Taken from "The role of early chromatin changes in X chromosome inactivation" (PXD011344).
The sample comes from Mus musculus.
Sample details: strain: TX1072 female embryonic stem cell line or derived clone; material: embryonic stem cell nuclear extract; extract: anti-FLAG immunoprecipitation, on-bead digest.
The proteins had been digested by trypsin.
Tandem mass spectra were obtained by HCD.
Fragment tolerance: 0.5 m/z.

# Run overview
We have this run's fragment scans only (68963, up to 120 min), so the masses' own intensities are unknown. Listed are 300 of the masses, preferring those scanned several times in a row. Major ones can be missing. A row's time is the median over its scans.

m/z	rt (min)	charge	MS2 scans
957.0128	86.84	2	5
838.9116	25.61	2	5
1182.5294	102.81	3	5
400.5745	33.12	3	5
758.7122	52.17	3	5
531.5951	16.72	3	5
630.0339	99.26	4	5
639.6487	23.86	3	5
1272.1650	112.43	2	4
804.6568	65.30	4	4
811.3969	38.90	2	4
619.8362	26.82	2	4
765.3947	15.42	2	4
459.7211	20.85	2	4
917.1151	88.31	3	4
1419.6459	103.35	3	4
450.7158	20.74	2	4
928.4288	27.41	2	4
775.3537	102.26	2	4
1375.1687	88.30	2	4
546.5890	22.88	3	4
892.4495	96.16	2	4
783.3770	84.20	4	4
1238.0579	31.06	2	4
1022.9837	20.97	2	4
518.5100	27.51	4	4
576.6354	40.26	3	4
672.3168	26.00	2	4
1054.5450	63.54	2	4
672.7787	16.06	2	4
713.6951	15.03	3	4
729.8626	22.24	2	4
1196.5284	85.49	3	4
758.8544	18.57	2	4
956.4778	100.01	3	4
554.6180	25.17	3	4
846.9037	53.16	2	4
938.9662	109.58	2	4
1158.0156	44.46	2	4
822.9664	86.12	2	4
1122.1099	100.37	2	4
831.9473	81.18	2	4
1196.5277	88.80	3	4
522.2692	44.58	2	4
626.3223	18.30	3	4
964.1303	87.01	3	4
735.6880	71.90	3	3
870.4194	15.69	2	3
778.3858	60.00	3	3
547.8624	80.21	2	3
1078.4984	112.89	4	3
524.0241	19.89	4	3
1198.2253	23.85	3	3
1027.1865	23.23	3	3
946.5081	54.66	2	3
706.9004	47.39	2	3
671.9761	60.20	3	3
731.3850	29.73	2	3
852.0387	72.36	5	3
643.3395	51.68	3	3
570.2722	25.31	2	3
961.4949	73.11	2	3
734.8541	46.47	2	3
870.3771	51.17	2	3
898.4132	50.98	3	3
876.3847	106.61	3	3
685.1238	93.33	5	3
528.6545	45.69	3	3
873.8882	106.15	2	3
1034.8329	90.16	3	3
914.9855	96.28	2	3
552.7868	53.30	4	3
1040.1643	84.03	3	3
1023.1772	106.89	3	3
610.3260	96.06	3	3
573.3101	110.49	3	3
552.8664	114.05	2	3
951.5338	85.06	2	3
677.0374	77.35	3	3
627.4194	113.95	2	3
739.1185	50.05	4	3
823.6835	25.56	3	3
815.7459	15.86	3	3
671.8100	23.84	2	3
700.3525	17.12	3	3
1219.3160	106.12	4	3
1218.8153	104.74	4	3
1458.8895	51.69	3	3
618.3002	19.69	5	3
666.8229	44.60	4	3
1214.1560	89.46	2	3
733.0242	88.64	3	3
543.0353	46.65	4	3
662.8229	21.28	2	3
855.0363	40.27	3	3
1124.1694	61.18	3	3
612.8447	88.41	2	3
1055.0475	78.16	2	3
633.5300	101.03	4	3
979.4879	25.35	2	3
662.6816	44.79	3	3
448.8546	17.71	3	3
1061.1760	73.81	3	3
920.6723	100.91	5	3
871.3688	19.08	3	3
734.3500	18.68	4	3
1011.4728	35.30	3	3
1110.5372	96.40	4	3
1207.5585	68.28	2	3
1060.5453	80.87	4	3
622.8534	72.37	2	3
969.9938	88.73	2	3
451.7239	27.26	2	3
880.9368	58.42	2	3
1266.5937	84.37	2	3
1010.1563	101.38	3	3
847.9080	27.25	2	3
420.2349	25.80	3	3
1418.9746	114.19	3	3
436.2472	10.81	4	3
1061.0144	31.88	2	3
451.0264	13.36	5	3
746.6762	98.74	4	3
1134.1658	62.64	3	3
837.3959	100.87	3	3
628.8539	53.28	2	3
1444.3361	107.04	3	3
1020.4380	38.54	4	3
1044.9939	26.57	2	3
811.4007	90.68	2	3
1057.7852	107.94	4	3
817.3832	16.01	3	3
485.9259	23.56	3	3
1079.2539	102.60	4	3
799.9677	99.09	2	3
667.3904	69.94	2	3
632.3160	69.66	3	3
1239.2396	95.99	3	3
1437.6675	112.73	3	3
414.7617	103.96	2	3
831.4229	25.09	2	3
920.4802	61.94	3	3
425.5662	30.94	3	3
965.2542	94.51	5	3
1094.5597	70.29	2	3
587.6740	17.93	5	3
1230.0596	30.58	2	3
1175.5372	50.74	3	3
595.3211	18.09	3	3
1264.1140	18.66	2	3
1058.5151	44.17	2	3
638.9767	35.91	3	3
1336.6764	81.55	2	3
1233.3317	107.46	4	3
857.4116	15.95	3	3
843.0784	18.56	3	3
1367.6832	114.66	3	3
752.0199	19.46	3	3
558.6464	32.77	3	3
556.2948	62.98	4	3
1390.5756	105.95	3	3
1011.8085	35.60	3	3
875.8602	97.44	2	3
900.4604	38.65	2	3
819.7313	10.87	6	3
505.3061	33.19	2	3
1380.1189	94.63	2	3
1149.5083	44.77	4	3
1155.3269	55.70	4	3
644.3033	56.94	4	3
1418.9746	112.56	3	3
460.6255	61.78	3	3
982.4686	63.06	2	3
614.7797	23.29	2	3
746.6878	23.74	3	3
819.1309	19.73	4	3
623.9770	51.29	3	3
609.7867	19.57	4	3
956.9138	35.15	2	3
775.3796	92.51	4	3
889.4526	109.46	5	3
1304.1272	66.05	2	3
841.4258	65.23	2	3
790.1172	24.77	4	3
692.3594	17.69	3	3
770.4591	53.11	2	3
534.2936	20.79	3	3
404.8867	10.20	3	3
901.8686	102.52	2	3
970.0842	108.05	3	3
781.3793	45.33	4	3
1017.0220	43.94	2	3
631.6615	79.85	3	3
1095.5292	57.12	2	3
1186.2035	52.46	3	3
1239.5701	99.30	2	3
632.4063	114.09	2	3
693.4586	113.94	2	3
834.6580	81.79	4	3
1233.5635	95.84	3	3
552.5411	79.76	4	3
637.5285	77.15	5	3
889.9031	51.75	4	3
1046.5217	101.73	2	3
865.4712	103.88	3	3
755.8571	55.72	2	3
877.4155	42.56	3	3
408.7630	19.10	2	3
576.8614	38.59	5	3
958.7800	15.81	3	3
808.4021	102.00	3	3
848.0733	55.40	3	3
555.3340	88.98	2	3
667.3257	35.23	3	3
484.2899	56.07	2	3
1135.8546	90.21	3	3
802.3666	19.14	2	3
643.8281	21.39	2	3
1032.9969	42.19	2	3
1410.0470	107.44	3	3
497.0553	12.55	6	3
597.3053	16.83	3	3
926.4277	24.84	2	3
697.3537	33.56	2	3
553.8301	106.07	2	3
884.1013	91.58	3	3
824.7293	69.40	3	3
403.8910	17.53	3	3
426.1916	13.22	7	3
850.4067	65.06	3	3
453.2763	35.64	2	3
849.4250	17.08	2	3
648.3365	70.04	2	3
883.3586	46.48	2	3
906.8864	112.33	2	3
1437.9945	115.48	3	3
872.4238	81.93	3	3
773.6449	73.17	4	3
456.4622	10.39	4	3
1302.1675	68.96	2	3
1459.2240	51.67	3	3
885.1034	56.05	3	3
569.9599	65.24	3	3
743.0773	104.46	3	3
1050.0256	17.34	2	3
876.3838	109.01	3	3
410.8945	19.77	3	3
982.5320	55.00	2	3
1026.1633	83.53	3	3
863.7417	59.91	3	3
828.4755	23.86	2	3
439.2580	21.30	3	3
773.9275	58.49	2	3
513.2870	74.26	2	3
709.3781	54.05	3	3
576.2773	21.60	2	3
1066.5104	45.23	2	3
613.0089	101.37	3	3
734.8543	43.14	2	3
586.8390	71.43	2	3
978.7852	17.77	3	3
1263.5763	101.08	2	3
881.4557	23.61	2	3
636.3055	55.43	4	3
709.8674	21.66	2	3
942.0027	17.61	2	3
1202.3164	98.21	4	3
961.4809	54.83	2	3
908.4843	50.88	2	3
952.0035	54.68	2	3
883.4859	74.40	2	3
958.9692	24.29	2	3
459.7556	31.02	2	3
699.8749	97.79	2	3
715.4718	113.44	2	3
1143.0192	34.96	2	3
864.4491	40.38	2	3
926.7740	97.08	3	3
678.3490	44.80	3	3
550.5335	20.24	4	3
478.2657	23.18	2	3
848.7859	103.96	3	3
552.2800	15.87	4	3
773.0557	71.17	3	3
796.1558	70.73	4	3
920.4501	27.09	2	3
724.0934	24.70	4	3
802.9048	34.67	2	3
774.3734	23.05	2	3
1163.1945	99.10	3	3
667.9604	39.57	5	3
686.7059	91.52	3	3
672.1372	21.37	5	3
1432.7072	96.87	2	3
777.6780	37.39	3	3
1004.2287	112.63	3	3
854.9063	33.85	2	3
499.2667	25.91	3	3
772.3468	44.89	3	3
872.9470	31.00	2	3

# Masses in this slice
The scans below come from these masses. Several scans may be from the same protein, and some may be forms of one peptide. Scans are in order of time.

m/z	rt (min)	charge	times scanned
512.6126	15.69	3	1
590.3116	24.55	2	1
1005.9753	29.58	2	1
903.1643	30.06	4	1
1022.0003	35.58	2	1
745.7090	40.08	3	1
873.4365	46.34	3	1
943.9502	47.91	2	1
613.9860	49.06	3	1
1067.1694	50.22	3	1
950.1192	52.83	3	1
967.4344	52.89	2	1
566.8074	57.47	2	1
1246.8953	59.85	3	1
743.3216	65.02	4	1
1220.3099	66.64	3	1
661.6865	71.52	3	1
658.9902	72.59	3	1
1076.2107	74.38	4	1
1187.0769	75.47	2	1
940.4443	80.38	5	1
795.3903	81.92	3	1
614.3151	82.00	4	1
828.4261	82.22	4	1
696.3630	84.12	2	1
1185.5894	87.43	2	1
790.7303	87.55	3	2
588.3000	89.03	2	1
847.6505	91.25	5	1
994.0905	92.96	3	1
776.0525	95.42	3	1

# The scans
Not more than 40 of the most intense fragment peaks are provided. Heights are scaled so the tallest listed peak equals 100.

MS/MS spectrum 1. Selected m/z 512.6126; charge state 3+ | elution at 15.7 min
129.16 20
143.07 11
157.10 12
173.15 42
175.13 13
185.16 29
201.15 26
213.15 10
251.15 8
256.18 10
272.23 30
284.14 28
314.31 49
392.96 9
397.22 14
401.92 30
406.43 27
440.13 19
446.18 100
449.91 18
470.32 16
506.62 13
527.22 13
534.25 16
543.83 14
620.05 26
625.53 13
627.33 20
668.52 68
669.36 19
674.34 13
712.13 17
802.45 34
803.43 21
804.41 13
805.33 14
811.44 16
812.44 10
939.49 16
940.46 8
Leading candidate: LSPWIHPDSKVEK, 0.99
From: Protein arginine N-methyltransferase 5 (Prmt5, Q8CIG8)
Fragment ions:
129.16 20 y1-H2O
143.07 11 ?
157.10 12 ?
173.15 42 a2
175.13 13 ?
185.16 29 ?
201.15 26 b2
213.15 10 ?
251.15 8 ?
256.18 10 ?
272.23 30 ?
284.14 28 ?
314.31 49 y8+++
392.96 9 ?
397.22 14 ?
401.92 30 y7++
406.43 27 ?
440.13 19 ?
446.18 100 y11+++
449.91 18 ?
470.32 16 y8++
506.62 13 ?
527.22 13 y9++
534.25 16 ?
543.83 14 ?
620.05 26 y10++
625.53 13 ?
627.33 20 ?
668.52 68 y11++
669.36 19 ?
674.34 13 ?
712.13 17 y12++
802.45 34 y7
803.43 21 y7 isotope
804.41 13 ?
805.33 14 ?
811.44 16 ?
812.44 10 ?
939.49 16 y8
940.46 8 y8 isotope

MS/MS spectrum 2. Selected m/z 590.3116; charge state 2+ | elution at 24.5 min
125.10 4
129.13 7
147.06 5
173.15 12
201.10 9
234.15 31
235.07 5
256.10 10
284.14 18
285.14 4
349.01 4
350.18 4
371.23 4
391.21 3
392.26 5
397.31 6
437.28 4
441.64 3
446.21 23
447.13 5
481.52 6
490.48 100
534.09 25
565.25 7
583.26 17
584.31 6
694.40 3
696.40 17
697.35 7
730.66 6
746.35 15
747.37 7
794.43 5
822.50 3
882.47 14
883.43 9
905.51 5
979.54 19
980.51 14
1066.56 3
Relative to scan 1, this peptide measures about 356.21 Da lighter. Recurring here: that scan's b2. Shifted by that mass, divided by the ion's charge: scan 1's y7 to 446.21 (y4 here), y8 to 583.26 (y5 here), y10++ to 441.64 (y7++ here), y11++ to 490.48 (y8++ here), y12++ to 534.09 (y9++ here).
Leading candidate: LSPWIHPDSK, 0.99
From: Protein arginine N-methyltransferase 5 (Prmt5, Q8CIG8)
Fragment ions:
125.10 4 ?
129.13 7 y1-H2O
147.06 5 y1
173.15 12 a2
201.10 9 b2
234.15 31 y2
235.07 5 ?
256.10 10 ?
284.14 18 ?
285.14 4 ?
349.01 4 ?
350.18 4 ?
371.23 4 ?
391.21 3 ?
392.26 5 ?
397.31 6 ?
437.28 4 ?
441.64 3 y7++
446.21 23 y4
447.13 5 y4 isotope
481.52 6 ?
490.48 100 y8++
534.09 25 y9++
565.25 7 y5-H2O
583.26 17 y5
584.31 6 y5 isotope
694.40 3 ?
696.40 17 y6
697.35 7 y6 isotope
730.66 6 ?
746.35 15 ?
747.37 7 ?
794.43 5 ?
822.50 3 ?
882.47 14 y7
883.43 9 y7 isotope
905.51 5 ?
979.54 19 y8
980.51 14 y8 isotope
1066.56 3 y9

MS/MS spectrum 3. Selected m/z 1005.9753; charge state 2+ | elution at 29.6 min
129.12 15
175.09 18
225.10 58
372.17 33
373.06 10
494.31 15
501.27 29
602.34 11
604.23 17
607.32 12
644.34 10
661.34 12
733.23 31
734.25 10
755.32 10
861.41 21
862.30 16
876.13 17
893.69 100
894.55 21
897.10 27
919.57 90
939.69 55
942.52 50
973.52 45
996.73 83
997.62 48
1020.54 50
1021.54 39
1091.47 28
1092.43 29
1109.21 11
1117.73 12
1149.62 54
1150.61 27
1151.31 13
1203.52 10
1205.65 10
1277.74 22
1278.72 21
Leading candidate: AAETHFGFETVSEGEKGSK, 0.90
From: 2-methoxy-6-polyprenyl-1,4-benzoquinol methylase, mitochondrial (Coq5, Q9CXI0)
Fragment ions:
129.12 15 y1-H2O
175.09 18 ?
225.10 58 ?
372.17 33 ?
373.06 10 ?
494.31 15 ?
501.27 29 ?
602.34 11 ?
604.23 17 ?
607.32 12 ?
644.34 10 ?
661.34 12 ?
733.23 31 ?
734.25 10 ?
755.32 10 ?
861.41 21 b8
862.30 16 ?
876.13 17 ?
893.69 100 ?
894.55 21 ?
897.10 27 ?
919.57 90 ?
939.69 55 ?
942.52 50 ?
973.52 45 ?
996.73 83 p-H2O++
997.62 48 ?
1020.54 50 ?
1021.54 39 y10
1091.47 28 b10
1092.43 29 ?
1109.21 11 ?
1117.73 12 ?
1149.62 54 ?
1150.61 27 y11
1151.31 13 ?
1203.52 10 ?
1205.65 10 ?
1277.74 22 b12
1278.72 21 b12 isotope

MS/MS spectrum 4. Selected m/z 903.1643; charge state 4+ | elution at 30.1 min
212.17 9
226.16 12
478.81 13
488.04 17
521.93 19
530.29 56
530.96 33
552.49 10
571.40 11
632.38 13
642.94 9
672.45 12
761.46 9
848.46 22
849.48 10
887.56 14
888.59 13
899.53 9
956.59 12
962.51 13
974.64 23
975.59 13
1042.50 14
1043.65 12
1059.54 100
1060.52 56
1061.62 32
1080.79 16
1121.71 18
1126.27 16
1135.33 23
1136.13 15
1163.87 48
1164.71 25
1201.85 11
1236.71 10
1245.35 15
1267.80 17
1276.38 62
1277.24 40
Leading candidate: RPFAVTSQSFSSNSEGQHSSFGPQPNSENTQNR, 0.90
From: Leukocyte receptor cluster member 8 homolog (Leng8, Q8CBY3)
Fragment ions:
212.17 9 ?
226.16 12 a2
478.81 13 ?
488.04 17 b9++
521.93 19 ?
530.29 56 y9++
530.96 33 ?
552.49 10 ?
571.40 11 b5
632.38 13 y5
642.94 9 y11++
672.45 12 b6
761.46 9 y6
848.46 22 y7
849.48 10 y7 isotope
887.56 14 b8
888.59 13 ?
899.53 9 ?
956.59 12 b9-H2O
962.51 13 y8
974.64 23 b9 or b18++
975.59 13 ?
1042.50 14 y9-NH3
1043.65 12 ?
1059.54 100 y9
1060.52 56 y9 isotope
1061.62 32 ?
1080.79 16 ?
1121.71 18 b10
1126.27 16 b21-H2O++
1135.33 23 b21++
1136.13 15 ?
1163.87 48 b22++
1164.71 25 ?
1201.85 11 y22++
1236.71 10 ?
1245.35 15 y23++
1267.80 17 ?
1276.38 62 b24++
1277.24 40 ?

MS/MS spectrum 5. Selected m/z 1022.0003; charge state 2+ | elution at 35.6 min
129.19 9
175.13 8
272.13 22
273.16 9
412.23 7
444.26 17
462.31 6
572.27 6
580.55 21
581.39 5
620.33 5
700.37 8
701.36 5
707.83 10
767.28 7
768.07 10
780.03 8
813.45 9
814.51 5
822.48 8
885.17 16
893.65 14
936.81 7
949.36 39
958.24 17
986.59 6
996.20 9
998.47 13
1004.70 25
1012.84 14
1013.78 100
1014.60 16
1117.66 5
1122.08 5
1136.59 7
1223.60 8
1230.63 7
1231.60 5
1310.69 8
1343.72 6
Leading candidate: RATDNGLEEMILSSNHQK, 0.90
From: Zinc finger CCCH-type antiviral protein 1 (Zc3hav1, Q3UPF5)
Fragment ions:
129.19 9 a1 or y1-H2O
175.13 8 ?
272.13 22 ?
273.16 9 ?
412.23 7 y3
444.26 17 b4
462.31 6 ?
572.27 6 ?
580.55 21 ?
581.39 5 ?
620.33 5 ?
700.37 8 y6
701.36 5 ?
707.83 10 ?
767.28 7 ?
768.07 10 ?
780.03 8 ?
813.45 9 y7
814.51 5 y7 isotope
822.48 8 ?
885.17 16 b16++
893.65 14 ?
936.81 7 ?
949.36 39 b17++
958.24 17 ?
986.59 6 b9
996.20 9 ?
998.47 13 ?
1004.70 25 ?
1012.84 14 p-H2O++
1013.78 100 ?
1014.60 16 ?
1117.66 5 b10
1122.08 5 ?
1136.59 7 ?
1223.60 8 ?
1230.63 7 b11
1231.60 5 b11 isotope
1310.69 8 ?
1343.72 6 b12

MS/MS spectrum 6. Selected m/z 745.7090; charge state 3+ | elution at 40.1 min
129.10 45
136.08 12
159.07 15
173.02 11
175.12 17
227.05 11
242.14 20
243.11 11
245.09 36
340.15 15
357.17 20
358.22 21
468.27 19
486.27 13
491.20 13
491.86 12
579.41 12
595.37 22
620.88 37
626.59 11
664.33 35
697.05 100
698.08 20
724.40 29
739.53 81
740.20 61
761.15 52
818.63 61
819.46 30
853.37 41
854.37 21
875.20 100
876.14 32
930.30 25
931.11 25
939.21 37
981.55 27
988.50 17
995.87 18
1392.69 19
Leading candidate: EDLQLDKPASGVKEEWYAR selected as M+1, 0.90
From: General transcription factor II-I (Gtf2i, Q9ESZ8)
Fragment ions:
129.10 45 ?
136.08 12 Imm-Y
159.07 15 Imm-W
173.02 11 ?
175.12 17 y1
227.05 11 b2-H2O
242.14 20 ?
243.11 11 ?
245.09 36 b2
340.15 15 b3-H2O
357.17 20 ?
358.22 21 b3
468.27 19 b4-H2O
486.27 13 b4
491.20 13 y7++
491.86 12 ?
579.41 12 ?
595.37 22 y4
620.88 37 ?
626.59 11 y16+++
664.33 35 y17+++
697.05 100 y12++
698.08 20 ?
724.40 29 y5
739.53 81 p-H2O+++
740.20 61 ?
761.15 52 y13++
818.63 61 y14++
819.46 30 ?
853.37 41 y6
854.37 21 y6 isotope
875.20 100 y15++
876.14 32 ?
930.30 25 ?
931.11 25 ?
939.21 37 y16++
981.55 27 y7
988.50 17 ?
995.87 18 y17++
1392.69 19 y12

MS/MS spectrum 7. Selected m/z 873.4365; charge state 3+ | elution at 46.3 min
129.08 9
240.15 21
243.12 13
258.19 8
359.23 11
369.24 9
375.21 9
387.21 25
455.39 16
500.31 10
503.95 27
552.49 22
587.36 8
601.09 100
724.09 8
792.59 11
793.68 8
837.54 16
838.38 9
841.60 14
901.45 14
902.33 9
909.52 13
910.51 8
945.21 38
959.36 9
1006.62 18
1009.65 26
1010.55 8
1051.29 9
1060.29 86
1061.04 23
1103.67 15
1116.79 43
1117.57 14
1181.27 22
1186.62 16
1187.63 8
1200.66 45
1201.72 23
Leading candidate: GSLEITESQSADAEPPPPPKPDLSR, 0.99
From: Palmitoyltransferase ZDHHC5 (Zdhhc5, Q8VDZ4)
Fragment ions:
129.08 9 ?
240.15 21 b3-H2O
243.12 13 ?
258.19 8 b3
359.23 11 a4
369.24 9 b4-H2O
375.21 9 y3
387.21 25 b4
455.39 16 y8++
500.31 10 b5
503.95 27 y9++
552.49 22 y10++ or b11++
587.36 8 y5
601.09 100 y11++ or b12-H2O++
724.09 8 ?
792.59 11 ?
793.68 8 ?
837.54 16 y16++
838.38 9 ?
841.60 14 ?
901.45 14 y17++
902.33 9 ?
909.52 13 y8
910.51 8 y8 isotope
945.21 38 y18++
959.36 9 ?
1006.62 18 y9
1009.65 26 y19++
1010.55 8 ?
1051.29 9 ?
1060.29 86 y20++
1061.04 23 ?
1103.67 15 y10
1116.79 43 y21++
1117.57 14 ?
1181.27 22 y22++
1186.62 16 ?
1187.63 8 ?
1200.66 45 y11
1201.72 23 y11 isotope

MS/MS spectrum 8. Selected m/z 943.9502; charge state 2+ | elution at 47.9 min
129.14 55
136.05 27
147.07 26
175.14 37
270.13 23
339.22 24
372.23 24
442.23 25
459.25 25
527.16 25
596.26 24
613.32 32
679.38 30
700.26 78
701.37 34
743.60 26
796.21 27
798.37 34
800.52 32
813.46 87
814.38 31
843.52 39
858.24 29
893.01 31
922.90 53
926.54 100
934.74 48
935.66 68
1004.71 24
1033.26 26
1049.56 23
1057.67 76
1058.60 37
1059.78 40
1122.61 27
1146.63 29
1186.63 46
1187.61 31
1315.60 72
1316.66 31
Leading candidate: ATDNGLEEMILSSNHQK, 0.99
From: Zinc finger CCCH-type antiviral protein 1 (Zc3hav1, Q3UPF5)
Fragment ions:
129.14 55 y1-H2O
136.05 27 ?
147.07 26 y1
175.14 37 ?
270.13 23 b3-H2O
339.22 24 ?
372.23 24 ?
442.23 25 b5-NH3
459.25 25 b5
527.16 25 ?
596.26 24 y5-NH3
613.32 32 y5
679.38 30 ?
700.26 78 y6
701.37 34 ?
743.60 26 y13++
796.21 27 ?
798.37 34 ?
800.52 32 y14++
813.46 87 y7
814.38 31 y7 isotope
843.52 39 ?
858.24 29 y15++
893.01 31 ?
922.90 53 ?
926.54 100 y8
934.74 48 p-H2O++
935.66 68 ?
1004.71 24 ?
1033.26 26 ?
1049.56 23 ?
1057.67 76 y9
1058.60 37 y9 isotope
1059.78 40 ?
1122.61 27 ?
1146.63 29 ?
1186.63 46 y10
1187.61 31 ?
1315.60 72 y11
1316.66 31 y11 isotope

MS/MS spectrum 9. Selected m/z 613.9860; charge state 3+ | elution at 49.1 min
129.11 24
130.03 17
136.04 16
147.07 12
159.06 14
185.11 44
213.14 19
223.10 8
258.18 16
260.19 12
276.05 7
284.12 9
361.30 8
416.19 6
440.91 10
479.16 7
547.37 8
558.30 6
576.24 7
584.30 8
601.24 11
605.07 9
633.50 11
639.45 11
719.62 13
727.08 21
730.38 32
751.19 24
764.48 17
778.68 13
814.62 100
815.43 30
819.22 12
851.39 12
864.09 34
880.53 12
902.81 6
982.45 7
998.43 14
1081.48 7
Leading candidate: IVTCGTDRNAYVWTLK, 0.99
From: Actin-related protein 2/3 complex subunit 1B (Arpc1b, Q9WV32)
Fragment ions:
129.11 24 y1-H2O
130.03 17 ?
136.04 16 Imm-Y
147.07 12 y1
159.06 14 Imm-W
185.11 44 a2
213.14 19 b2
223.10 8 ?
258.18 16 ?
260.19 12 y2
276.05 7 ?
284.12 9 ?
361.30 8 y3
416.19 6 ?
440.91 10 y7++
479.16 7 ?
547.37 8 y4
558.30 6 b6-NH3
576.24 7 ?
584.30 8 ?
601.24 11 ?
605.07 9 ?
633.50 11 y10++
639.45 11 ?
719.62 13 ?
727.08 21 ?
730.38 32 ?
751.19 24 ?
764.48 17 ?
778.68 13 ?
814.62 100 y14++
815.43 30 ?
819.22 12 ?
851.39 12 ?
864.09 34 y15++
880.53 12 y7
902.81 6 ?
982.45 7 ?
998.43 14 ?
1081.48 7 ?

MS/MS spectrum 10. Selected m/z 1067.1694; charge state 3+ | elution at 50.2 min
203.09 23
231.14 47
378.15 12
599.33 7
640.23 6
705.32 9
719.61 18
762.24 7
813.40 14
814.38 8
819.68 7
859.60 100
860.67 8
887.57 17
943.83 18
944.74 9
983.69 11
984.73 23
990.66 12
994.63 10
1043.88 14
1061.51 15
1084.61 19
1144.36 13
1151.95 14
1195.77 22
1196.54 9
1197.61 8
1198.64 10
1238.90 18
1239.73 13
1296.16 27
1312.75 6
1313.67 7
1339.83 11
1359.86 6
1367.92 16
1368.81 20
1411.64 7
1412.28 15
Leading candidate: TEFSGSNSSSETVLSSSAQ(+0.98)DITAVNSSSYKK, 0.65; else TEFSGSNSSSETVLSSSAQDITAVNSSSYKK selected as M+1, 0.15; else anything else, 0.20
Deamidation and a 13C precursor both add about 1 Da.
From: Nuclear pore complex protein Nup153 (Nup153, E9Q3G8), if the peptide is right
Fragment ions (best match):
203.09 23 a2
231.14 47 b2
378.15 12 b3
599.33 7 y11++
640.23 6 ?
705.32 9 b7-H2O
719.61 18 ?
762.24 7 ?
813.40 14 y7
814.38 8 y7 isotope
819.68 7 ?
859.60 100 ?
860.67 8 ?
887.57 17 y17++
943.83 18 y18++
944.74 9 ?
983.69 11 y9
984.73 23 ?
990.66 12 y29+++
994.63 10 ?
1043.88 14 y20++
1061.51 15 p-H2O+++
1084.61 19 y10
1144.36 13 b23++
1151.95 14 y22++
1195.77 22 y23++
1196.54 9 ?
1197.61 8 ?
1198.64 10 ?
1238.90 18 y24++
1239.73 13 ?
1296.16 27 y25++
1312.75 6 y12
1313.67 7 b13
1339.83 11 y26++
1359.86 6 ?
1367.92 16 ?
1368.81 20 ?
1411.64 7 y28++
1412.28 15 ?

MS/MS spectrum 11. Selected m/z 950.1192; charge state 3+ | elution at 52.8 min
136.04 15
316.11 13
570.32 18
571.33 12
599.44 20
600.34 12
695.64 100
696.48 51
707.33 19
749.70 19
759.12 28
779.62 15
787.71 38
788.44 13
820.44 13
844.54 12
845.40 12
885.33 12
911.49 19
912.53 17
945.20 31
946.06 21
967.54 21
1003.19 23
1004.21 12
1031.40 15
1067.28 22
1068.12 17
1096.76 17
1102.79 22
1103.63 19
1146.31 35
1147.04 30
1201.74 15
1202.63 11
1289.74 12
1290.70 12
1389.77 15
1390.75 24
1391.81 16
Leading candidate: IGEEQSAEDAEDGPPELLFIHGGHTAK selected as M+1, 0.85; else anything else, 0.15
From: Histone-binding protein RBBP7 (Rbbp7, Q60973)
Fragment ions:
136.04 15 ?
316.11 13 ?
570.32 18 y6
571.33 12 ?
599.44 20 ?
600.34 12 ?
695.64 100 ?
696.48 51 ?
707.33 19 y7
749.70 19 ?
759.12 28 y14++
779.62 15 ?
787.71 38 y15++
788.44 13 ?
820.44 13 y8
844.54 12 ?
845.40 12 y16++
885.33 12 ?
911.49 19 ?
912.53 17 ?
945.20 31 y18++
946.06 21 ?
967.54 21 y9
1003.19 23 ?
1004.21 12 ?
1031.40 15 ?
1067.28 22 y20++
1068.12 17 ?
1096.76 17 ?
1102.79 22 y21++
1103.63 19 ?
1146.31 35 y22++
1147.04 30 ?
1201.74 15 ?
1202.63 11 ?
1289.74 12 ?
1290.70 12 ?
1389.77 15 ?
1390.75 24 ?
1391.81 16 ?

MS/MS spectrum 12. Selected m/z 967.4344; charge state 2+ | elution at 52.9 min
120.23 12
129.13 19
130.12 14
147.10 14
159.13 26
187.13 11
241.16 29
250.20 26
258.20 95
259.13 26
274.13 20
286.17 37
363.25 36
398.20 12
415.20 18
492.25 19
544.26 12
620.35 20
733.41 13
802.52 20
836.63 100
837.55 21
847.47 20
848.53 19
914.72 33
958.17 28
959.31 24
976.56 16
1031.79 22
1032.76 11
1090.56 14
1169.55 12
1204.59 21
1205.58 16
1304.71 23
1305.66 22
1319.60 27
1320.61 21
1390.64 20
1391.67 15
Leading candidate: WVEEADNNENLQEICK, 0.99
From: POU domain, class 5, transcription factor 1 (Pou5f1, P20263)
Fragment ions:
120.23 12 ?
129.13 19 y1-H2O
130.12 14 ?
147.10 14 y1
159.13 26 ?
187.13 11 ?
241.16 29 ?
250.20 26 y2
258.20 95 a2
259.13 26 ?
274.13 20 ?
286.17 37 b2
363.25 36 y3
398.20 12 b3-NH3
415.20 18 b3
492.25 19 y4
544.26 12 b4
620.35 20 y5
733.41 13 y6
802.52 20 ?
836.63 100 ?
837.55 21 ?
847.47 20 y7
848.53 19 ?
914.72 33 ?
958.17 28 ?
959.31 24 ?
976.56 16 y8
1031.79 22 ?
1032.76 11 ?
1090.56 14 y9
1169.55 12 ?
1204.59 21 y10
1205.58 16 y10 isotope
1304.71 23 ?
1305.66 22 ?
1319.60 27 y11
1320.61 21 y11 isotope
1390.64 20 y12
1391.67 15 y12 isotope

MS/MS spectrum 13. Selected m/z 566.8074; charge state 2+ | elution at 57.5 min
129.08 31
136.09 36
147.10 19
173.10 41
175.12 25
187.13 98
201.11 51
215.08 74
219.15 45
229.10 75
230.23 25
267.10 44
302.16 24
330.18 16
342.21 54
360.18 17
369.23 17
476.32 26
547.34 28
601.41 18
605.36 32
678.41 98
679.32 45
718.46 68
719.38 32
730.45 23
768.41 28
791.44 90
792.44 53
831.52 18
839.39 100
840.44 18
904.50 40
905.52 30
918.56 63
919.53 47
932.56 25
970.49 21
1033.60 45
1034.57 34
Leading candidate: VDSLLESLEK, 0.95
From: Heterogeneous nuclear ribonucleoproteins C1/C2 (Hnrnpc, Q9Z204)
Fragment ions:
129.08 31 y1-H2O
136.09 36 ?
147.10 19 y1
173.10 41 ?
175.12 25 ?
187.13 98 a2
201.11 51 ?
215.08 74 b2
219.15 45 ?
229.10 75 ?
230.23 25 ?
267.10 44 ?
302.16 24 b3
330.18 16 ?
342.21 54 ?
360.18 17 y6++
369.23 17 ?
476.32 26 y4
547.34 28 ?
601.41 18 ?
605.36 32 y5
678.41 98 ?
679.32 45 ?
718.46 68 y6
719.38 32 y6 isotope
730.45 23 ?
768.41 28 ?
791.44 90 ?
792.44 53 ?
831.52 18 y7
839.39 100 ?
840.44 18 ?
904.50 40 ?
905.52 30 ?
918.56 63 y8
919.53 47 y8 isotope
932.56 25 ?
970.49 21 ?
1033.60 45 y9
1034.57 34 y9 isotope

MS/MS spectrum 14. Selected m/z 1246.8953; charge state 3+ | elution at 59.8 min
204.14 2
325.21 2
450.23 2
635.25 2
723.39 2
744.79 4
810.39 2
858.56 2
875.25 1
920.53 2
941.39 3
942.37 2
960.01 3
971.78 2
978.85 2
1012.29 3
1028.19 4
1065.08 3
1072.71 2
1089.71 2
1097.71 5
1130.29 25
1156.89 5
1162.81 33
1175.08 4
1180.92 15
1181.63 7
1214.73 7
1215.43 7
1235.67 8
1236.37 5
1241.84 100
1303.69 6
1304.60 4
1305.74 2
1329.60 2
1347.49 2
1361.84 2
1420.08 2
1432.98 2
Leading candidate: QAPQVHVDHEVAHGPESDLFSETSSIMSGSEMSGR, 0.90
From: Elongator complex protein 1 (Elp1, Q7TT37)
Fragment ions:
204.14 2 ?
325.21 2 ?
450.23 2 y4
635.25 2 ?
723.39 2 y7
744.79 4 ?
810.39 2 y8
858.56 2 ?
875.25 1 ?
920.53 2 ?
941.39 3 y9
942.37 2 y9 isotope
960.01 3 ?
971.78 2 ?
978.85 2 ?
1012.29 3 ?
1028.19 4 ?
1065.08 3 ?
1072.71 2 y30+++
1089.71 2 ?
1097.71 5 b20++
1130.29 25 ?
1156.89 5 ?
1162.81 33 ?
1175.08 4 ?
1180.92 15 y33+++
1181.63 7 ?
1214.73 7 y23++
1215.43 7 ?
1235.67 8 ?
1236.37 5 ?
1241.84 100 ?
1303.69 6 ?
1304.60 4 ?
1305.74 2 ?
1329.60 2 y13
1347.49 2 ?
1361.84 2 ?
1420.08 2 ?
1432.98 2 ?

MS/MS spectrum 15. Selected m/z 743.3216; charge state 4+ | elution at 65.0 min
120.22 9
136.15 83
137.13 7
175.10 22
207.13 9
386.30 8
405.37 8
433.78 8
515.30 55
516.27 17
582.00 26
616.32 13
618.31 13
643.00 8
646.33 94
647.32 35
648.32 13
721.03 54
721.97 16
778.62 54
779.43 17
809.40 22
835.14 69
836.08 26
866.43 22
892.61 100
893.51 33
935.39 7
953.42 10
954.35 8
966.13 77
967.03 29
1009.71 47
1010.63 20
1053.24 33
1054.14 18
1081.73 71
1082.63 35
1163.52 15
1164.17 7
Leading candidate: RSAAEMYGSSFDLDYDFQRDYYDR, 0.99
From: a variant or close relative of Heterogeneous nuclear ribonucleoproteins C1/C2 (Hnrnpc, Q9Z204)
Fragment ions:
120.22 9 Imm-F
136.15 83 Imm-Y
137.13 7 ?
175.10 22 y1
207.13 9 ?
386.30 8 b4
405.37 8 b7++
433.78 8 b8++
515.30 55 b5
516.27 17 b5 isotope
582.00 26 y8++
616.32 13 y4
618.31 13 a6
643.00 8 b12-H2O++
646.33 94 b6
647.32 35 b6 isotope
648.32 13 ?
721.03 54 y10++
721.97 16 ?
778.62 54 y11++
779.43 17 ?
809.40 22 b7
835.14 69 y12++
836.08 26 ?
866.43 22 b8
892.61 100 y13++
893.51 33 ?
935.39 7 b9-H2O
953.42 10 b9
954.35 8 ?
966.13 77 y14++
967.03 29 ?
1009.71 47 y15++
1010.63 20 ?
1053.24 33 y16++
1054.14 18 ?
1081.73 71 y17++
1082.63 35 ?
1163.52 15 ?
1164.17 7 ?

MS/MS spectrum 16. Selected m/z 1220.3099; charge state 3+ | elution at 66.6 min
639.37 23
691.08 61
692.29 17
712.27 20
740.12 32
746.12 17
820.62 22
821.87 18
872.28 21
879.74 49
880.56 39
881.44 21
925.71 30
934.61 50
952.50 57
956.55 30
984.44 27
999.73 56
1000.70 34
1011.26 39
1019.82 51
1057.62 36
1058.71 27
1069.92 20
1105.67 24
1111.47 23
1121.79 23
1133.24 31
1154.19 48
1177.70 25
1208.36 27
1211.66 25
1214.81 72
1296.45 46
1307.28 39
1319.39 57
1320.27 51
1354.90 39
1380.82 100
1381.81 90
Leading candidate: SISYSSQKAPSGVSETEEVALQPLLTPKDEVQLK, 0.60; else anything else, 0.40
From: Palmitoyltransferase ZDHHC5 (Zdhhc5, Q8VDZ4), if the peptide is right
Fragment ions:
639.37 23 ?
691.08 61 ?
692.29 17 ?
712.27 20 ?
740.12 32 ?
746.12 17 ?
820.62 22 ?
821.87 18 ?
872.28 21 ?
879.74 49 ?
880.56 39 ?
881.44 21 ?
925.71 30 b18-H2O++
934.61 50 b18++
952.50 57 b9
956.55 30 y8
984.44 27 b19++
999.73 56 ?
1000.70 34 ?
1011.26 39 ?
1019.82 51 b20++
1057.62 36 y9
1058.71 27 y9 isotope
1069.92 20 ?
1105.67 24 ?
1111.47 23 ?
1121.79 23 ?
1133.24 31 ?
1154.19 48 ?
1177.70 25 ?
1208.36 27 ?
1211.66 25 ?
1214.81 72 ?
1296.45 46 ?
1307.28 39 ?
1319.39 57 ?
1320.27 51 ?
1354.90 39 ?
1380.82 100 y12
1381.81 90 y12 isotope

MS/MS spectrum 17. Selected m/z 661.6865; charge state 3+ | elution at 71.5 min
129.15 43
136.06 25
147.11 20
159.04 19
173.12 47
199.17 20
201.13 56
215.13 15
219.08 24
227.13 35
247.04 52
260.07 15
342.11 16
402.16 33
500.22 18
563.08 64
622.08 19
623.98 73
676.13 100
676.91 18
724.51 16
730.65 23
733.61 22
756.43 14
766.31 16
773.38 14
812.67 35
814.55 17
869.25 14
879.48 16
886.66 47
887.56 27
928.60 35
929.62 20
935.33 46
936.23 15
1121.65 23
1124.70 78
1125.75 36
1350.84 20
Leading candidate: MDISADPEPVNALLEIKK, 0.99
From: E3 ubiquitin-protein ligase DZIP3 (Dzip3, Q7TPV2)
Fragment ions:
129.15 43 y1-H2O
136.06 25 ?
147.11 20 y1
159.04 19 ?
173.12 47 ?
199.17 20 ?
201.13 56 ?
215.13 15 ?
219.08 24 a2
227.13 35 ?
247.04 52 b2
260.07 15 ?
342.11 16 b3-H2O
402.16 33 ?
500.22 18 b5-H2O
563.08 64 y10++
622.08 19 ?
623.98 73 ?
676.13 100 y12++
676.91 18 ?
724.51 16 y13-H2O++
730.65 23 ?
733.61 22 y13++
756.43 14 ?
766.31 16 ?
773.38 14 ?
812.67 35 y15++
814.55 17 y7
869.25 14 y16++
879.48 16 ?
886.66 47 ?
887.56 27 ?
928.60 35 y8
929.62 20 y8 isotope
935.33 46 ?
936.23 15 ?
1121.65 23 ?
1124.70 78 y10
1125.75 36 y10 isotope
1350.84 20 y12

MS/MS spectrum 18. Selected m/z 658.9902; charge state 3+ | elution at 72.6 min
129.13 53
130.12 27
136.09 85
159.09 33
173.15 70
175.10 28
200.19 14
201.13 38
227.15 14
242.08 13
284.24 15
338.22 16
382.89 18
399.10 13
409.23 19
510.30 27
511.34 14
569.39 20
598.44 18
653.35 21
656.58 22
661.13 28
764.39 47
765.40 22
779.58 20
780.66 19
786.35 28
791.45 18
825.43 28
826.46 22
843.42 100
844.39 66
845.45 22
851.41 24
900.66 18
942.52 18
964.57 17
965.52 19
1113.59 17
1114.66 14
Leading candidate: SLYAENLAGNVGEFTAYR, 0.99
From: Leukocyte receptor cluster member 8 homolog (Leng8, Q8CBY3)
Fragment ions:
129.13 53 ?
130.12 27 ?
136.09 85 Imm-Y
159.09 33 ?
173.15 70 a2
175.10 28 y1
200.19 14 ?
201.13 38 b2
227.15 14 ?
242.08 13 ?
284.24 15 ?
338.22 16 y2
382.89 18 ?
399.10 13 ?
409.23 19 y3
510.30 27 y4
511.34 14 ?
569.39 20 ?
598.44 18 ?
653.35 21 p-H2O+++
656.58 22 ?
661.13 28 ?
764.39 47 ?
765.40 22 ?
779.58 20 ?
780.66 19 ?
786.35 28 y6
791.45 18 b7
825.43 28 y7-H2O
826.46 22 ?
843.42 100 y7
844.39 66 y7 isotope
845.45 22 ?
851.41 24 ?
900.66 18 ?
942.52 18 y8
964.57 17 ?
965.52 19 ?
1113.59 17 y10
1114.66 14 y10 isotope

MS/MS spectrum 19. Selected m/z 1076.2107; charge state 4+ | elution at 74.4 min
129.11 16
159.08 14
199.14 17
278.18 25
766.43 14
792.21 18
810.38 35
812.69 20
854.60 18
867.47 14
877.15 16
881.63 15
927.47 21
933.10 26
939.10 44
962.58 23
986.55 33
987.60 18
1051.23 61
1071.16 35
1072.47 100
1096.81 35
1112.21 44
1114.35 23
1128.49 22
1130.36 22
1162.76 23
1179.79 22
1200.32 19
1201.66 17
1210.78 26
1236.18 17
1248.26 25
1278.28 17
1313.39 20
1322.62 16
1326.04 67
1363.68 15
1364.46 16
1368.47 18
Leading candidate: TPESEEENVEWETNRDDSDNGDINYDYVHELSLEMK, 0.90
From: Zinc finger CCCH domain-containing protein 13 (Zc3h13, E9Q784)
Fragment ions:
129.11 16 y1-H2O
159.08 14 Imm-W
199.14 17 b2
278.18 25 y2
766.43 14 ?
792.21 18 ?
810.38 35 ?
812.69 20 ?
854.60 18 ?
867.47 14 ?
877.15 16 ?
881.63 15 ?
927.47 21 ?
933.10 26 ?
939.10 44 ?
962.58 23 ?
986.55 33 y8
987.60 18 y8 isotope
1051.23 61 ?
1071.16 35 ?
1072.47 100 ?
1096.81 35 y27+++
1112.21 44 ?
1114.35 23 ?
1128.49 22 ?
1130.36 22 ?
1162.76 23 ?
1179.79 22 ?
1200.32 19 ?
1201.66 17 ?
1210.78 26 y30+++
1236.18 17 ?
1248.26 25 ?
1278.28 17 ?
1313.39 20 ?
1322.62 16 b23-H2O++
1326.04 67 y33+++
1363.68 15 y11
1364.46 16 ?
1368.47 18 ?

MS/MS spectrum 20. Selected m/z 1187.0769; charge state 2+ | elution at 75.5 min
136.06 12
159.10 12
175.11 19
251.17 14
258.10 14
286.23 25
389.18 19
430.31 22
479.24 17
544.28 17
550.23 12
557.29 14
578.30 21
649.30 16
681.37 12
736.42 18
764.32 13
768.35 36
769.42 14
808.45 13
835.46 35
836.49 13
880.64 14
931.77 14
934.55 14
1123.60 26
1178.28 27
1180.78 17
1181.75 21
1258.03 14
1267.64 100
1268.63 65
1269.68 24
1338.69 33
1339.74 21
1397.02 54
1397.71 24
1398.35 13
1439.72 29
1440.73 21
Leading candidate: VWYEWAVTAPVCSSIHNPTGR, 0.99
From: Protein arginine N-methyltransferase 5 (Prmt5, Q8CIG8)
Fragment ions:
136.06 12 Imm-Y
159.10 12 Imm-W
175.11 19 y1
251.17 14 ?
258.10 14 a2
286.23 25 b2
389.18 19 ?
430.31 22 y4
479.24 17 ?
544.28 17 y5
550.23 12 a4
557.29 14 ?
578.30 21 b4
649.30 16 ?
681.37 12 y6
736.42 18 a5
764.32 13 b5
768.35 36 ?
769.42 14 ?
808.45 13 ?
835.46 35 b6
836.49 13 b6 isotope
880.64 14 ?
931.77 14 ?
934.55 14 b7
1123.60 26 ?
1178.28 27 p-H2O++
1180.78 17 ?
1181.75 21 ?
1258.03 14 ?
1267.64 100 y12
1268.63 65 y12 isotope
1269.68 24 ?
1338.69 33 y13
1339.74 21 y13 isotope
1397.02 54 ?
1397.71 24 ?
1398.35 13 ?
1439.72 29 y14
1440.73 21 y14 isotope

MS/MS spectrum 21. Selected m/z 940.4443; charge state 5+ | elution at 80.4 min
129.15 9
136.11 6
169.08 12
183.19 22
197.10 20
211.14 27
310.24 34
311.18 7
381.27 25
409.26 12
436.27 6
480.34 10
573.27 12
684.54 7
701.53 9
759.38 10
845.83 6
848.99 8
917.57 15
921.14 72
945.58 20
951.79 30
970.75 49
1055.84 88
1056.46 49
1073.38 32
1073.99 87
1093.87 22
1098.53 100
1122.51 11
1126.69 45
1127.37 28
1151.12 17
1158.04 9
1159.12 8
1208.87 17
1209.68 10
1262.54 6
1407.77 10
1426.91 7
Leading candidate: VPLVAPEDLRDDVIENAPTTHTEEYSGEEKTWMWWHNFR, 0.90
From: a variant or close relative of Protein arginine N-methyltransferase 5 (Prmt5, Q8CIG8)
Fragment ions:
129.15 9 ?
136.11 6 Imm-Y
169.08 12 a2
183.19 22 ?
197.10 20 b2
211.14 27 ?
310.24 34 b3
311.18 7 ?
381.27 25 a4
409.26 12 b4
436.27 6 y3
480.34 10 b5
573.27 12 y4
684.54 7 ?
701.53 9 b13-H2O++
759.38 10 y5
845.83 6 y19-H2O+++
848.99 8 ?
917.57 15 ?
921.14 72 ?
945.58 20 y6
951.79 30 y22+++
970.75 49 ?
1055.84 88 ?
1056.46 49 y25+++
1073.38 32 ?
1073.99 87 b20++
1093.87 22 y26+++ or y16++
1098.53 100 ?
1122.51 11 ?
1126.69 45 ?
1127.37 28 ?
1151.12 17 ?
1158.04 9 y17++
1159.12 8 ?
1208.87 17 ?
1209.68 10 ?
1262.54 6 y8
1407.77 10 ?
1426.91 7 y22++

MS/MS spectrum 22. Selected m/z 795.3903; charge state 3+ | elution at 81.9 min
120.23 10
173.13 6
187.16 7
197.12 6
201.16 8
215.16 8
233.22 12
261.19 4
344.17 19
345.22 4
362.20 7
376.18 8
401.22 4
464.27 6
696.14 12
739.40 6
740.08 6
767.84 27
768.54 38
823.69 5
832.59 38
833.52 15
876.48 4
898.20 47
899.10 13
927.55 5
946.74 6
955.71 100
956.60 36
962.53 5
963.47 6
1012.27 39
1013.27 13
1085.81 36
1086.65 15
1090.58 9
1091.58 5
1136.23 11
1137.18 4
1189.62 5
Leading candidate: LTFIDMEGSGFSGDIESLRGPR, 0.90
From: Collagen alpha-1(XVIII) chain (Col18a1, P39061)
Fragment ions:
120.23 10 Imm-F
173.13 6 ?
187.16 7 a2
197.12 6 b2-H2O
201.16 8 ?
215.16 8 b2
233.22 12 ?
261.19 4 ?
344.17 19 b3-H2O
345.22 4 ?
362.20 7 b3
376.18 8 ?
401.22 4 ?
464.27 6 ?
696.14 12 y13++
739.40 6 y14++
740.08 6 ?
767.84 27 y15++
768.54 38 ?
823.69 5 ?
832.59 38 y16++
833.52 15 ?
876.48 4 ?
898.20 47 y17++
899.10 13 ?
927.55 5 y8
946.74 6 ?
955.71 100 y18++
956.60 36 ?
962.53 5 ?
963.47 6 ?
1012.27 39 y19++
1013.27 13 ?
1085.81 36 y20++
1086.65 15 ?
1090.58 9 ?
1091.58 5 ?
1136.23 11 y21++
1137.18 4 ?
1189.62 5 ?

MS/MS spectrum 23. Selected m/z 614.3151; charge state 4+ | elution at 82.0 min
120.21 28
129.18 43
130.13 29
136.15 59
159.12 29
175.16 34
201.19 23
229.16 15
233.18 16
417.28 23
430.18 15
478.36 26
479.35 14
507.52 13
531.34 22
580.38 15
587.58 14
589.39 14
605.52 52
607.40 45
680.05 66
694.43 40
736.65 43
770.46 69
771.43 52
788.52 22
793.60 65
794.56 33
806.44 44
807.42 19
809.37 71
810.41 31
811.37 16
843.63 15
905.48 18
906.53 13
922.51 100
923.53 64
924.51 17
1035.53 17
Leading candidate: KFAVEEGDHLTMLNVYEAFIK, 0.90
From: Probable ATP-dependent RNA helicase DHX35 (Dhx35, A2ACQ1)
Fragment ions:
120.21 28 Imm-F
129.18 43 y1-H2O
130.13 29 ?
136.15 59 Imm-Y
159.12 29 ?
175.16 34 ?
201.19 23 ?
229.16 15 ?
233.18 16 ?
417.28 23 ?
430.18 15 ?
478.36 26 y4
479.35 14 ?
507.52 13 b9++
531.34 22 ?
580.38 15 ?
587.58 14 ?
589.39 14 y5-H2O
605.52 52 b11-H2O++ or y10-H2O++
607.40 45 y5
680.05 66 b12++
694.43 40 ?
736.65 43 b13++
770.46 69 y6
771.43 52 ?
788.52 22 ?
793.60 65 b14++
794.56 33 ?
806.44 44 ?
807.42 19 ?
809.37 71 ?
810.41 31 ?
811.37 16 ?
843.63 15 ?
905.48 18 ?
906.53 13 ?
922.51 100 ?
923.53 64 ?
924.51 17 ?
1035.53 17 ?

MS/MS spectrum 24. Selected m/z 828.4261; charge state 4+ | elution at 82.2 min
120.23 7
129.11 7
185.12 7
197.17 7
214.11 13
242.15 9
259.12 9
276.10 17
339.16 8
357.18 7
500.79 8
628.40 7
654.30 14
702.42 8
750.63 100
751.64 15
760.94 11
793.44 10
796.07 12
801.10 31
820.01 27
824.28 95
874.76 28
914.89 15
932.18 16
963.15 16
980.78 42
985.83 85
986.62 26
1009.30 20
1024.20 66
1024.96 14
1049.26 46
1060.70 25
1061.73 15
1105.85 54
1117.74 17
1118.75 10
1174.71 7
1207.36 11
Leading candidate: QLDPSRLPGINCGPDFTPSFANLGRPALSNR, 0.90
From: Eukaryotic translation initiation factor 4 gamma 1 (Eif4g1, Q6NZJ6)
Fragment ions:
120.23 7 Imm-F
129.11 7 ?
185.12 7 ?
197.17 7 ?
214.11 13 a2
242.15 9 b2
259.12 9 ?
276.10 17 ?
339.16 8 b3-H2O
357.18 7 b3
500.79 8 ?
628.40 7 ?
654.30 14 y18+++
702.42 8 ?
750.63 100 y14++
751.64 15 ?
760.94 11 ?
793.44 10 b7-NH3
796.07 12 ?
801.10 31 y15++
820.01 27 ?
824.28 95 p-H2O++++
874.76 28 y16++
914.89 15 ?
932.18 16 y17++
963.15 16 ?
980.78 42 y18++
985.83 85 y28+++
986.62 26 ?
1009.30 20 y19++
1024.20 66 y29+++
1024.96 14 ?
1049.26 46 ?
1060.70 25 y20++
1061.73 15 ?
1105.85 54 ?
1117.74 17 y21++
1118.75 10 ?
1174.71 7 ?
1207.36 11 ?

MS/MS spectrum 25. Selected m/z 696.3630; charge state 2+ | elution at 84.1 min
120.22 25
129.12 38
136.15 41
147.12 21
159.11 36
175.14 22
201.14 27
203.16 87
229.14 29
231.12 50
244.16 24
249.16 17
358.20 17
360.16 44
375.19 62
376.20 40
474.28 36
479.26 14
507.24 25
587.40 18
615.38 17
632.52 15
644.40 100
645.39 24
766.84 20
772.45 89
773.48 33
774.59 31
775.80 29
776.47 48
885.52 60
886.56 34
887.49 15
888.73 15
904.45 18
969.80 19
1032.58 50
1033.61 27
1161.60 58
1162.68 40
Leading candidate: MVEFLQGIVPCR, 0.99
From: 60S ribosomal export protein NMD3 (Nmd3, Q99L48)
Fragment ions:
120.22 25 Imm-F
129.12 38 ?
136.15 41 ?
147.12 21 ?
159.11 36 ?
175.14 22 y1
201.14 27 ?
203.16 87 a2
229.14 29 ?
231.12 50 b2
244.16 24 ?
249.16 17 ?
358.20 17 y3-NH3
360.16 44 b3
375.19 62 y3
376.20 40 ?
474.28 36 y4
479.26 14 a4
507.24 25 b4
587.40 18 y5
615.38 17 ?
632.52 15 ?
644.40 100 y6
645.39 24 y6 isotope
766.84 20 ?
772.45 89 y7
773.48 33 y7 isotope
774.59 31 ?
775.80 29 ?
776.47 48 ?
885.52 60 y8
886.56 34 y8 isotope
887.49 15 ?
888.73 15 ?
904.45 18 ?
969.80 19 ?
1032.58 50 y9
1033.61 27 y9 isotope
1161.60 58 y10
1162.68 40 y10 isotope

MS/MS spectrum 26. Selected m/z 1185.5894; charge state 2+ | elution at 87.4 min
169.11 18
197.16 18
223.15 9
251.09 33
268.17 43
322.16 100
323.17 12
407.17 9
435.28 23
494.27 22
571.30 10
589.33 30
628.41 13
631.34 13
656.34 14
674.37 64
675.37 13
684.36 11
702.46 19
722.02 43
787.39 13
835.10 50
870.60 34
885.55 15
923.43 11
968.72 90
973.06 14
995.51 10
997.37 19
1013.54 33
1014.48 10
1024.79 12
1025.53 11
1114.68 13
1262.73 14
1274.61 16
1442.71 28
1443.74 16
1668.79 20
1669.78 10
Leading candidate: SYALPVAPEPAGCTPELPGEMIK, 0.99
From: Ribonuclease 3 (Drosha, Q5HZJ0)
Fragment ions:
169.11 18 ?
197.16 18 ?
223.15 9 a2
251.09 33 b2
268.17 43 ?
322.16 100 b3
323.17 12 ?
407.17 9 a4
435.28 23 b4
494.27 22 ?
571.30 10 ?
589.33 30 ?
628.41 13 ?
631.34 13 b6
656.34 14 y6-H2O
674.37 64 y6
675.37 13 y6 isotope
684.36 11 b7-H2O
702.46 19 b7
722.02 43 y14++
787.39 13 y7
835.10 50 y16++
870.60 34 y17++
885.55 15 ?
923.43 11 ?
968.72 90 y19++
973.06 14 ?
995.51 10 y9-H2O
997.37 19 ?
1013.54 33 y9
1014.48 10 y9 isotope
1024.79 12 ?
1025.53 11 b10
1114.68 13 y10
1262.73 14 ?
1274.61 16 y12
1442.71 28 y14
1443.74 16 y14 isotope
1668.79 20 y16
1669.78 10 y16 isotope

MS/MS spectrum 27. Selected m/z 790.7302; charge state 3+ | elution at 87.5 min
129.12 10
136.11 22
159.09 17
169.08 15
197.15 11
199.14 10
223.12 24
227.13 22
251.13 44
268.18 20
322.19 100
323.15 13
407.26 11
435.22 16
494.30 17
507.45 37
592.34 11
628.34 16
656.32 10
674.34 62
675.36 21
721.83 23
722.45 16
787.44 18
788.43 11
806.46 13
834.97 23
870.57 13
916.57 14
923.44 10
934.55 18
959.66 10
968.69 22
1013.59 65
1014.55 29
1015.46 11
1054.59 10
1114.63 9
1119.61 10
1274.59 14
The same neutral mass as scan 26, in a different charge state and at about the same time. Recurring here: that scan's y7, y9, y10, y12, y14++, y16++, y17++ and y19++.
Leading candidate: SYALPVAPEPAGCTPELPGEMIK, 0.99
From: Ribonuclease 3 (Drosha, Q5HZJ0)
Fragment ions:
129.12 10 y1-H2O
136.11 22 Imm-Y
159.09 17 ?
169.08 15 ?
197.15 11 ?
199.14 10 ?
223.12 24 a2
227.13 22 ?
251.13 44 b2
268.18 20 ?
322.19 100 b3
323.15 13 ?
407.26 11 a4
435.22 16 b4
494.30 17 ?
507.45 37 y9++
592.34 11 ?
628.34 16 ?
656.32 10 y6-H2O
674.34 62 y6
675.36 21 y6 isotope
721.83 23 y14++
722.45 16 ?
787.44 18 y7
788.43 11 y7 isotope
806.46 13 ?
834.97 23 y16++
870.57 13 y17++
916.57 14 y8
923.44 10 ?
934.55 18 ?
959.66 10 y19-H2O++
968.69 22 y19++
1013.59 65 y9
1014.55 29 y9 isotope
1015.46 11 ?
1054.59 10 ?
1114.63 9 y10
1119.61 10 ?
1274.59 14 y12

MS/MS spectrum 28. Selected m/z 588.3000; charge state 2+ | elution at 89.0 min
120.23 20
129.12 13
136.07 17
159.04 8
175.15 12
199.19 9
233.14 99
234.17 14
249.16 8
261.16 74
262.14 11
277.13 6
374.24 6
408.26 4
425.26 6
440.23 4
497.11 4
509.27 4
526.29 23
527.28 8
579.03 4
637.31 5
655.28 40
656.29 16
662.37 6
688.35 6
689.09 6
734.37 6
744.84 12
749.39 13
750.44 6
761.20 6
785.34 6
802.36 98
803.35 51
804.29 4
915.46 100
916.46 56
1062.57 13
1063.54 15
Leading candidate: LFIFETFCR, 0.99
From: Eukaryotic translation initiation factor 3 subunit E (Eif3e, P60229)
Fragment ions:
120.23 20 Imm-F
129.12 13 ?
136.07 17 ?
159.04 8 ?
175.15 12 y1
199.19 9 ?
233.14 99 a2
234.17 14 ?
249.16 8 ?
261.16 74 b2
262.14 11 ?
277.13 6 ?
374.24 6 b3
408.26 4 y3-NH3
425.26 6 y3
440.23 4 ?
497.11 4 ?
509.27 4 y4-NH3
526.29 23 y4
527.28 8 y4 isotope
579.03 4 ?
637.31 5 y5-H2O
655.28 40 y5
656.29 16 y5 isotope
662.37 6 ?
688.35 6 ?
689.09 6 ?
734.37 6 b6-NH3
744.84 12 ?
749.39 13 ?
750.44 6 ?
761.20 6 ?
785.34 6 y6-NH3
802.36 98 y6
803.35 51 y6 isotope
804.29 4 ?
915.46 100 y7
916.46 56 y7 isotope
1062.57 13 y8
1063.54 15 ?

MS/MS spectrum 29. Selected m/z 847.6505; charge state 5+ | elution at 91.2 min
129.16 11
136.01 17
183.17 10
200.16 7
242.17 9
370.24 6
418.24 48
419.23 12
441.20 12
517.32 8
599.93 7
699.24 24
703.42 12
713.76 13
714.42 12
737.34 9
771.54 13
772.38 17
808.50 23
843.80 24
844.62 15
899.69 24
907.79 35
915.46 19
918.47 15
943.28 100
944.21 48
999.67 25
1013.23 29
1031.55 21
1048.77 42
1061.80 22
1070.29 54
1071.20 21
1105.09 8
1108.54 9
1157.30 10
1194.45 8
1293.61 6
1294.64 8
Leading candidate: no confident match

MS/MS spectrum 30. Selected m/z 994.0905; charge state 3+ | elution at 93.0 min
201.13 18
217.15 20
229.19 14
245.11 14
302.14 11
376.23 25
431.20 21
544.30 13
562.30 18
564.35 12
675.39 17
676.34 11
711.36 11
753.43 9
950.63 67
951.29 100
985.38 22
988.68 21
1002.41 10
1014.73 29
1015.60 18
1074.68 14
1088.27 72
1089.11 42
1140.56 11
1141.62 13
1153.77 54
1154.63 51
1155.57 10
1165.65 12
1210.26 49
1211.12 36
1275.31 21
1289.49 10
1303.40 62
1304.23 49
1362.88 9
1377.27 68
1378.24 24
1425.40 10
Leading candidate: none found

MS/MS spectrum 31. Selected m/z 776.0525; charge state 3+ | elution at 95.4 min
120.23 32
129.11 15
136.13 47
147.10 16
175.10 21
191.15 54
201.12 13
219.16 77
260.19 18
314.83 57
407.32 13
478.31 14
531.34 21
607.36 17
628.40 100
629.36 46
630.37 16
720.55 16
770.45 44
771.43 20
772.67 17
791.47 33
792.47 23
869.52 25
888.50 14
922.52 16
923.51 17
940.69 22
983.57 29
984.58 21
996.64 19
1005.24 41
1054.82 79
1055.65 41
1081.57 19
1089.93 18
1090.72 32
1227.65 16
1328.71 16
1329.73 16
Compared with scan 23, the neutral mass is about 128.10 Da lighter. Shared peaks include scan 23's y4, y5 and y6.
Leading candidate: FAVEEGDHLTMLNVYEAFIK, 0.99
From: Probable ATP-dependent RNA helicase DHX35 (Dhx35, A2ACQ1)
Fragment ions:
120.23 32 Imm-F
129.11 15 y1-H2O
136.13 47 Imm-Y
147.10 16 y1
175.10 21 ?
191.15 54 a2
201.12 13 b2-H2O
219.16 77 b2
260.19 18 y2
314.83 57 ?
407.32 13 y3
478.31 14 y4
531.34 21 ?
607.36 17 y5
628.40 100 ?
629.36 46 ?
630.37 16 ?
720.55 16 b13-H2O++
770.45 44 y6
771.43 20 y6 isotope
772.67 17 ?
791.47 33 ?
792.47 23 ?
869.52 25 y7
888.50 14 ?
922.52 16 ?
923.51 17 ?
940.69 22 y16++
983.57 29 y8
984.58 21 y8 isotope
996.64 19 ?
1005.24 41 y17++
1054.82 79 y18++
1055.65 41 ?
1081.57 19 ?
1089.93 18 y19++
1090.72 32 b19++
1227.65 16 y10
1328.71 16 y11
1329.73 16 y11 isotope

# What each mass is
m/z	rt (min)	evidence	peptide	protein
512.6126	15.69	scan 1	LSPWIHPDSKVEK	Prmt5
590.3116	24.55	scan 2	LSPWIHPDSK	Prmt5
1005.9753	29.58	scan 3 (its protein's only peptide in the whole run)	AAETHFGFETVSEGEKGSK	Coq5 (rests on one peptide)
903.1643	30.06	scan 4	RPFAVTSQSFSSNSEGQHSSFGPQPNSENTQNR	Leng8
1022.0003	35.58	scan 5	RATDNGLEEMILSSNHQK	Zc3hav1
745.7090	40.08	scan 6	EDLQLDKPASGVKEEWYAR selected as M+1	Gtf2i
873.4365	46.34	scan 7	GSLEITESQSADAEPPPPPKPDLSR	Zdhhc5
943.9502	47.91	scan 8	ATDNGLEEMILSSNHQK	Zc3hav1
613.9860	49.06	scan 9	IVTCGTDRNAYVWTLK	Arpc1b
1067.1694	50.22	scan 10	TEFSGSNSSSETVLSSSAQ(+0.98)DITAVNSSSYKK (uncertain)	Nup153, if the peptide is right
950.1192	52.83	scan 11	IGEEQSAEDAEDGPPELLFIHGGHTAK selected as M+1	Rbbp7
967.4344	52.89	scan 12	WVEEADNNENLQEICK	Pou5f1
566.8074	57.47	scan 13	VDSLLESLEK	Hnrnpc
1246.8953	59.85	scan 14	QAPQVHVDHEVAHGPESDLFSETSSIMSGSEMSGR	Elp1
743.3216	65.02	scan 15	RSAAEMYGSSFDLDYDFQRDYYDR	a variant or close relative of Hnrnpc
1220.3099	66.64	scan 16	SISYSSQKAPSGVSETEEVALQPLLTPKDEVQLK (uncertain)	Zdhhc5, if the peptide is right
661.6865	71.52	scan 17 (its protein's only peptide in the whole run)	MDISADPEPVNALLEIKK	Dzip3 (rests on one peptide)
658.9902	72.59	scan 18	SLYAENLAGNVGEFTAYR	Leng8
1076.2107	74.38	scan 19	TPESEEENVEWETNRDDSDNGDINYDYVHELSLEMK	Zc3h13
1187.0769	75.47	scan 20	VWYEWAVTAPVCSSIHNPTGR	Prmt5
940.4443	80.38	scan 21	VPLVAPEDLRDDVIENAPTTHTEEYSGEEKTWMWWHNFR	a variant or close relative of Prmt5
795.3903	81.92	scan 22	LTFIDMEGSGFSGDIESLRGPR	Col18a1
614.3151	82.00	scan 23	KFAVEEGDHLTMLNVYEAFIK	Dhx35
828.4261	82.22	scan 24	QLDPSRLPGINCGPDFTPSFANLGRPALSNR	Eif4g1
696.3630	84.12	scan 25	MVEFLQGIVPCR	Nmd3
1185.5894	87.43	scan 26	SYALPVAPEPAGCTPELPGEMIK	Drosha
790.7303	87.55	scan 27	SYALPVAPEPAGCTPELPGEMIK	Drosha
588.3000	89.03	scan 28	LFIFETFCR	Eif3e
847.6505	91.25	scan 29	unassigned	-
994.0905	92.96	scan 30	unassigned	-
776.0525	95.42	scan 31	FAVEEGDHLTMLNVYEAFIK	Dhx35

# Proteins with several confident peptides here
- Scans 1, 2, 20 and 21: 4 peptides of Protein arginine N-methyltransferase 5 (Prmt5, Q8CIG8) or of its close relatives.
- Scans 4 and 18: 2 peptides of Leukocyte receptor cluster member 8 homolog (Leng8, Q8CBY3). These scans cover residues 242-274 and 650-667 of its 785 residues.
- Scans 5 and 8: 2 peptides of Zinc finger CCCH-type antiviral protein 1 (Zc3hav1, Q3UPF5). These scans cover residues 413-430 of its 946 residues.
- Scans 13 and 15: 2 peptides of Heterogeneous nuclear ribonucleoproteins C1/C2 (Hnrnpc, Q9Z204) or of its close relatives.
- Scans 23 and 31: 2 peptides of Probable ATP-dependent RNA helicase DHX35 (Dhx35, A2ACQ1). These scans cover residues 537-557 of its 703 residues.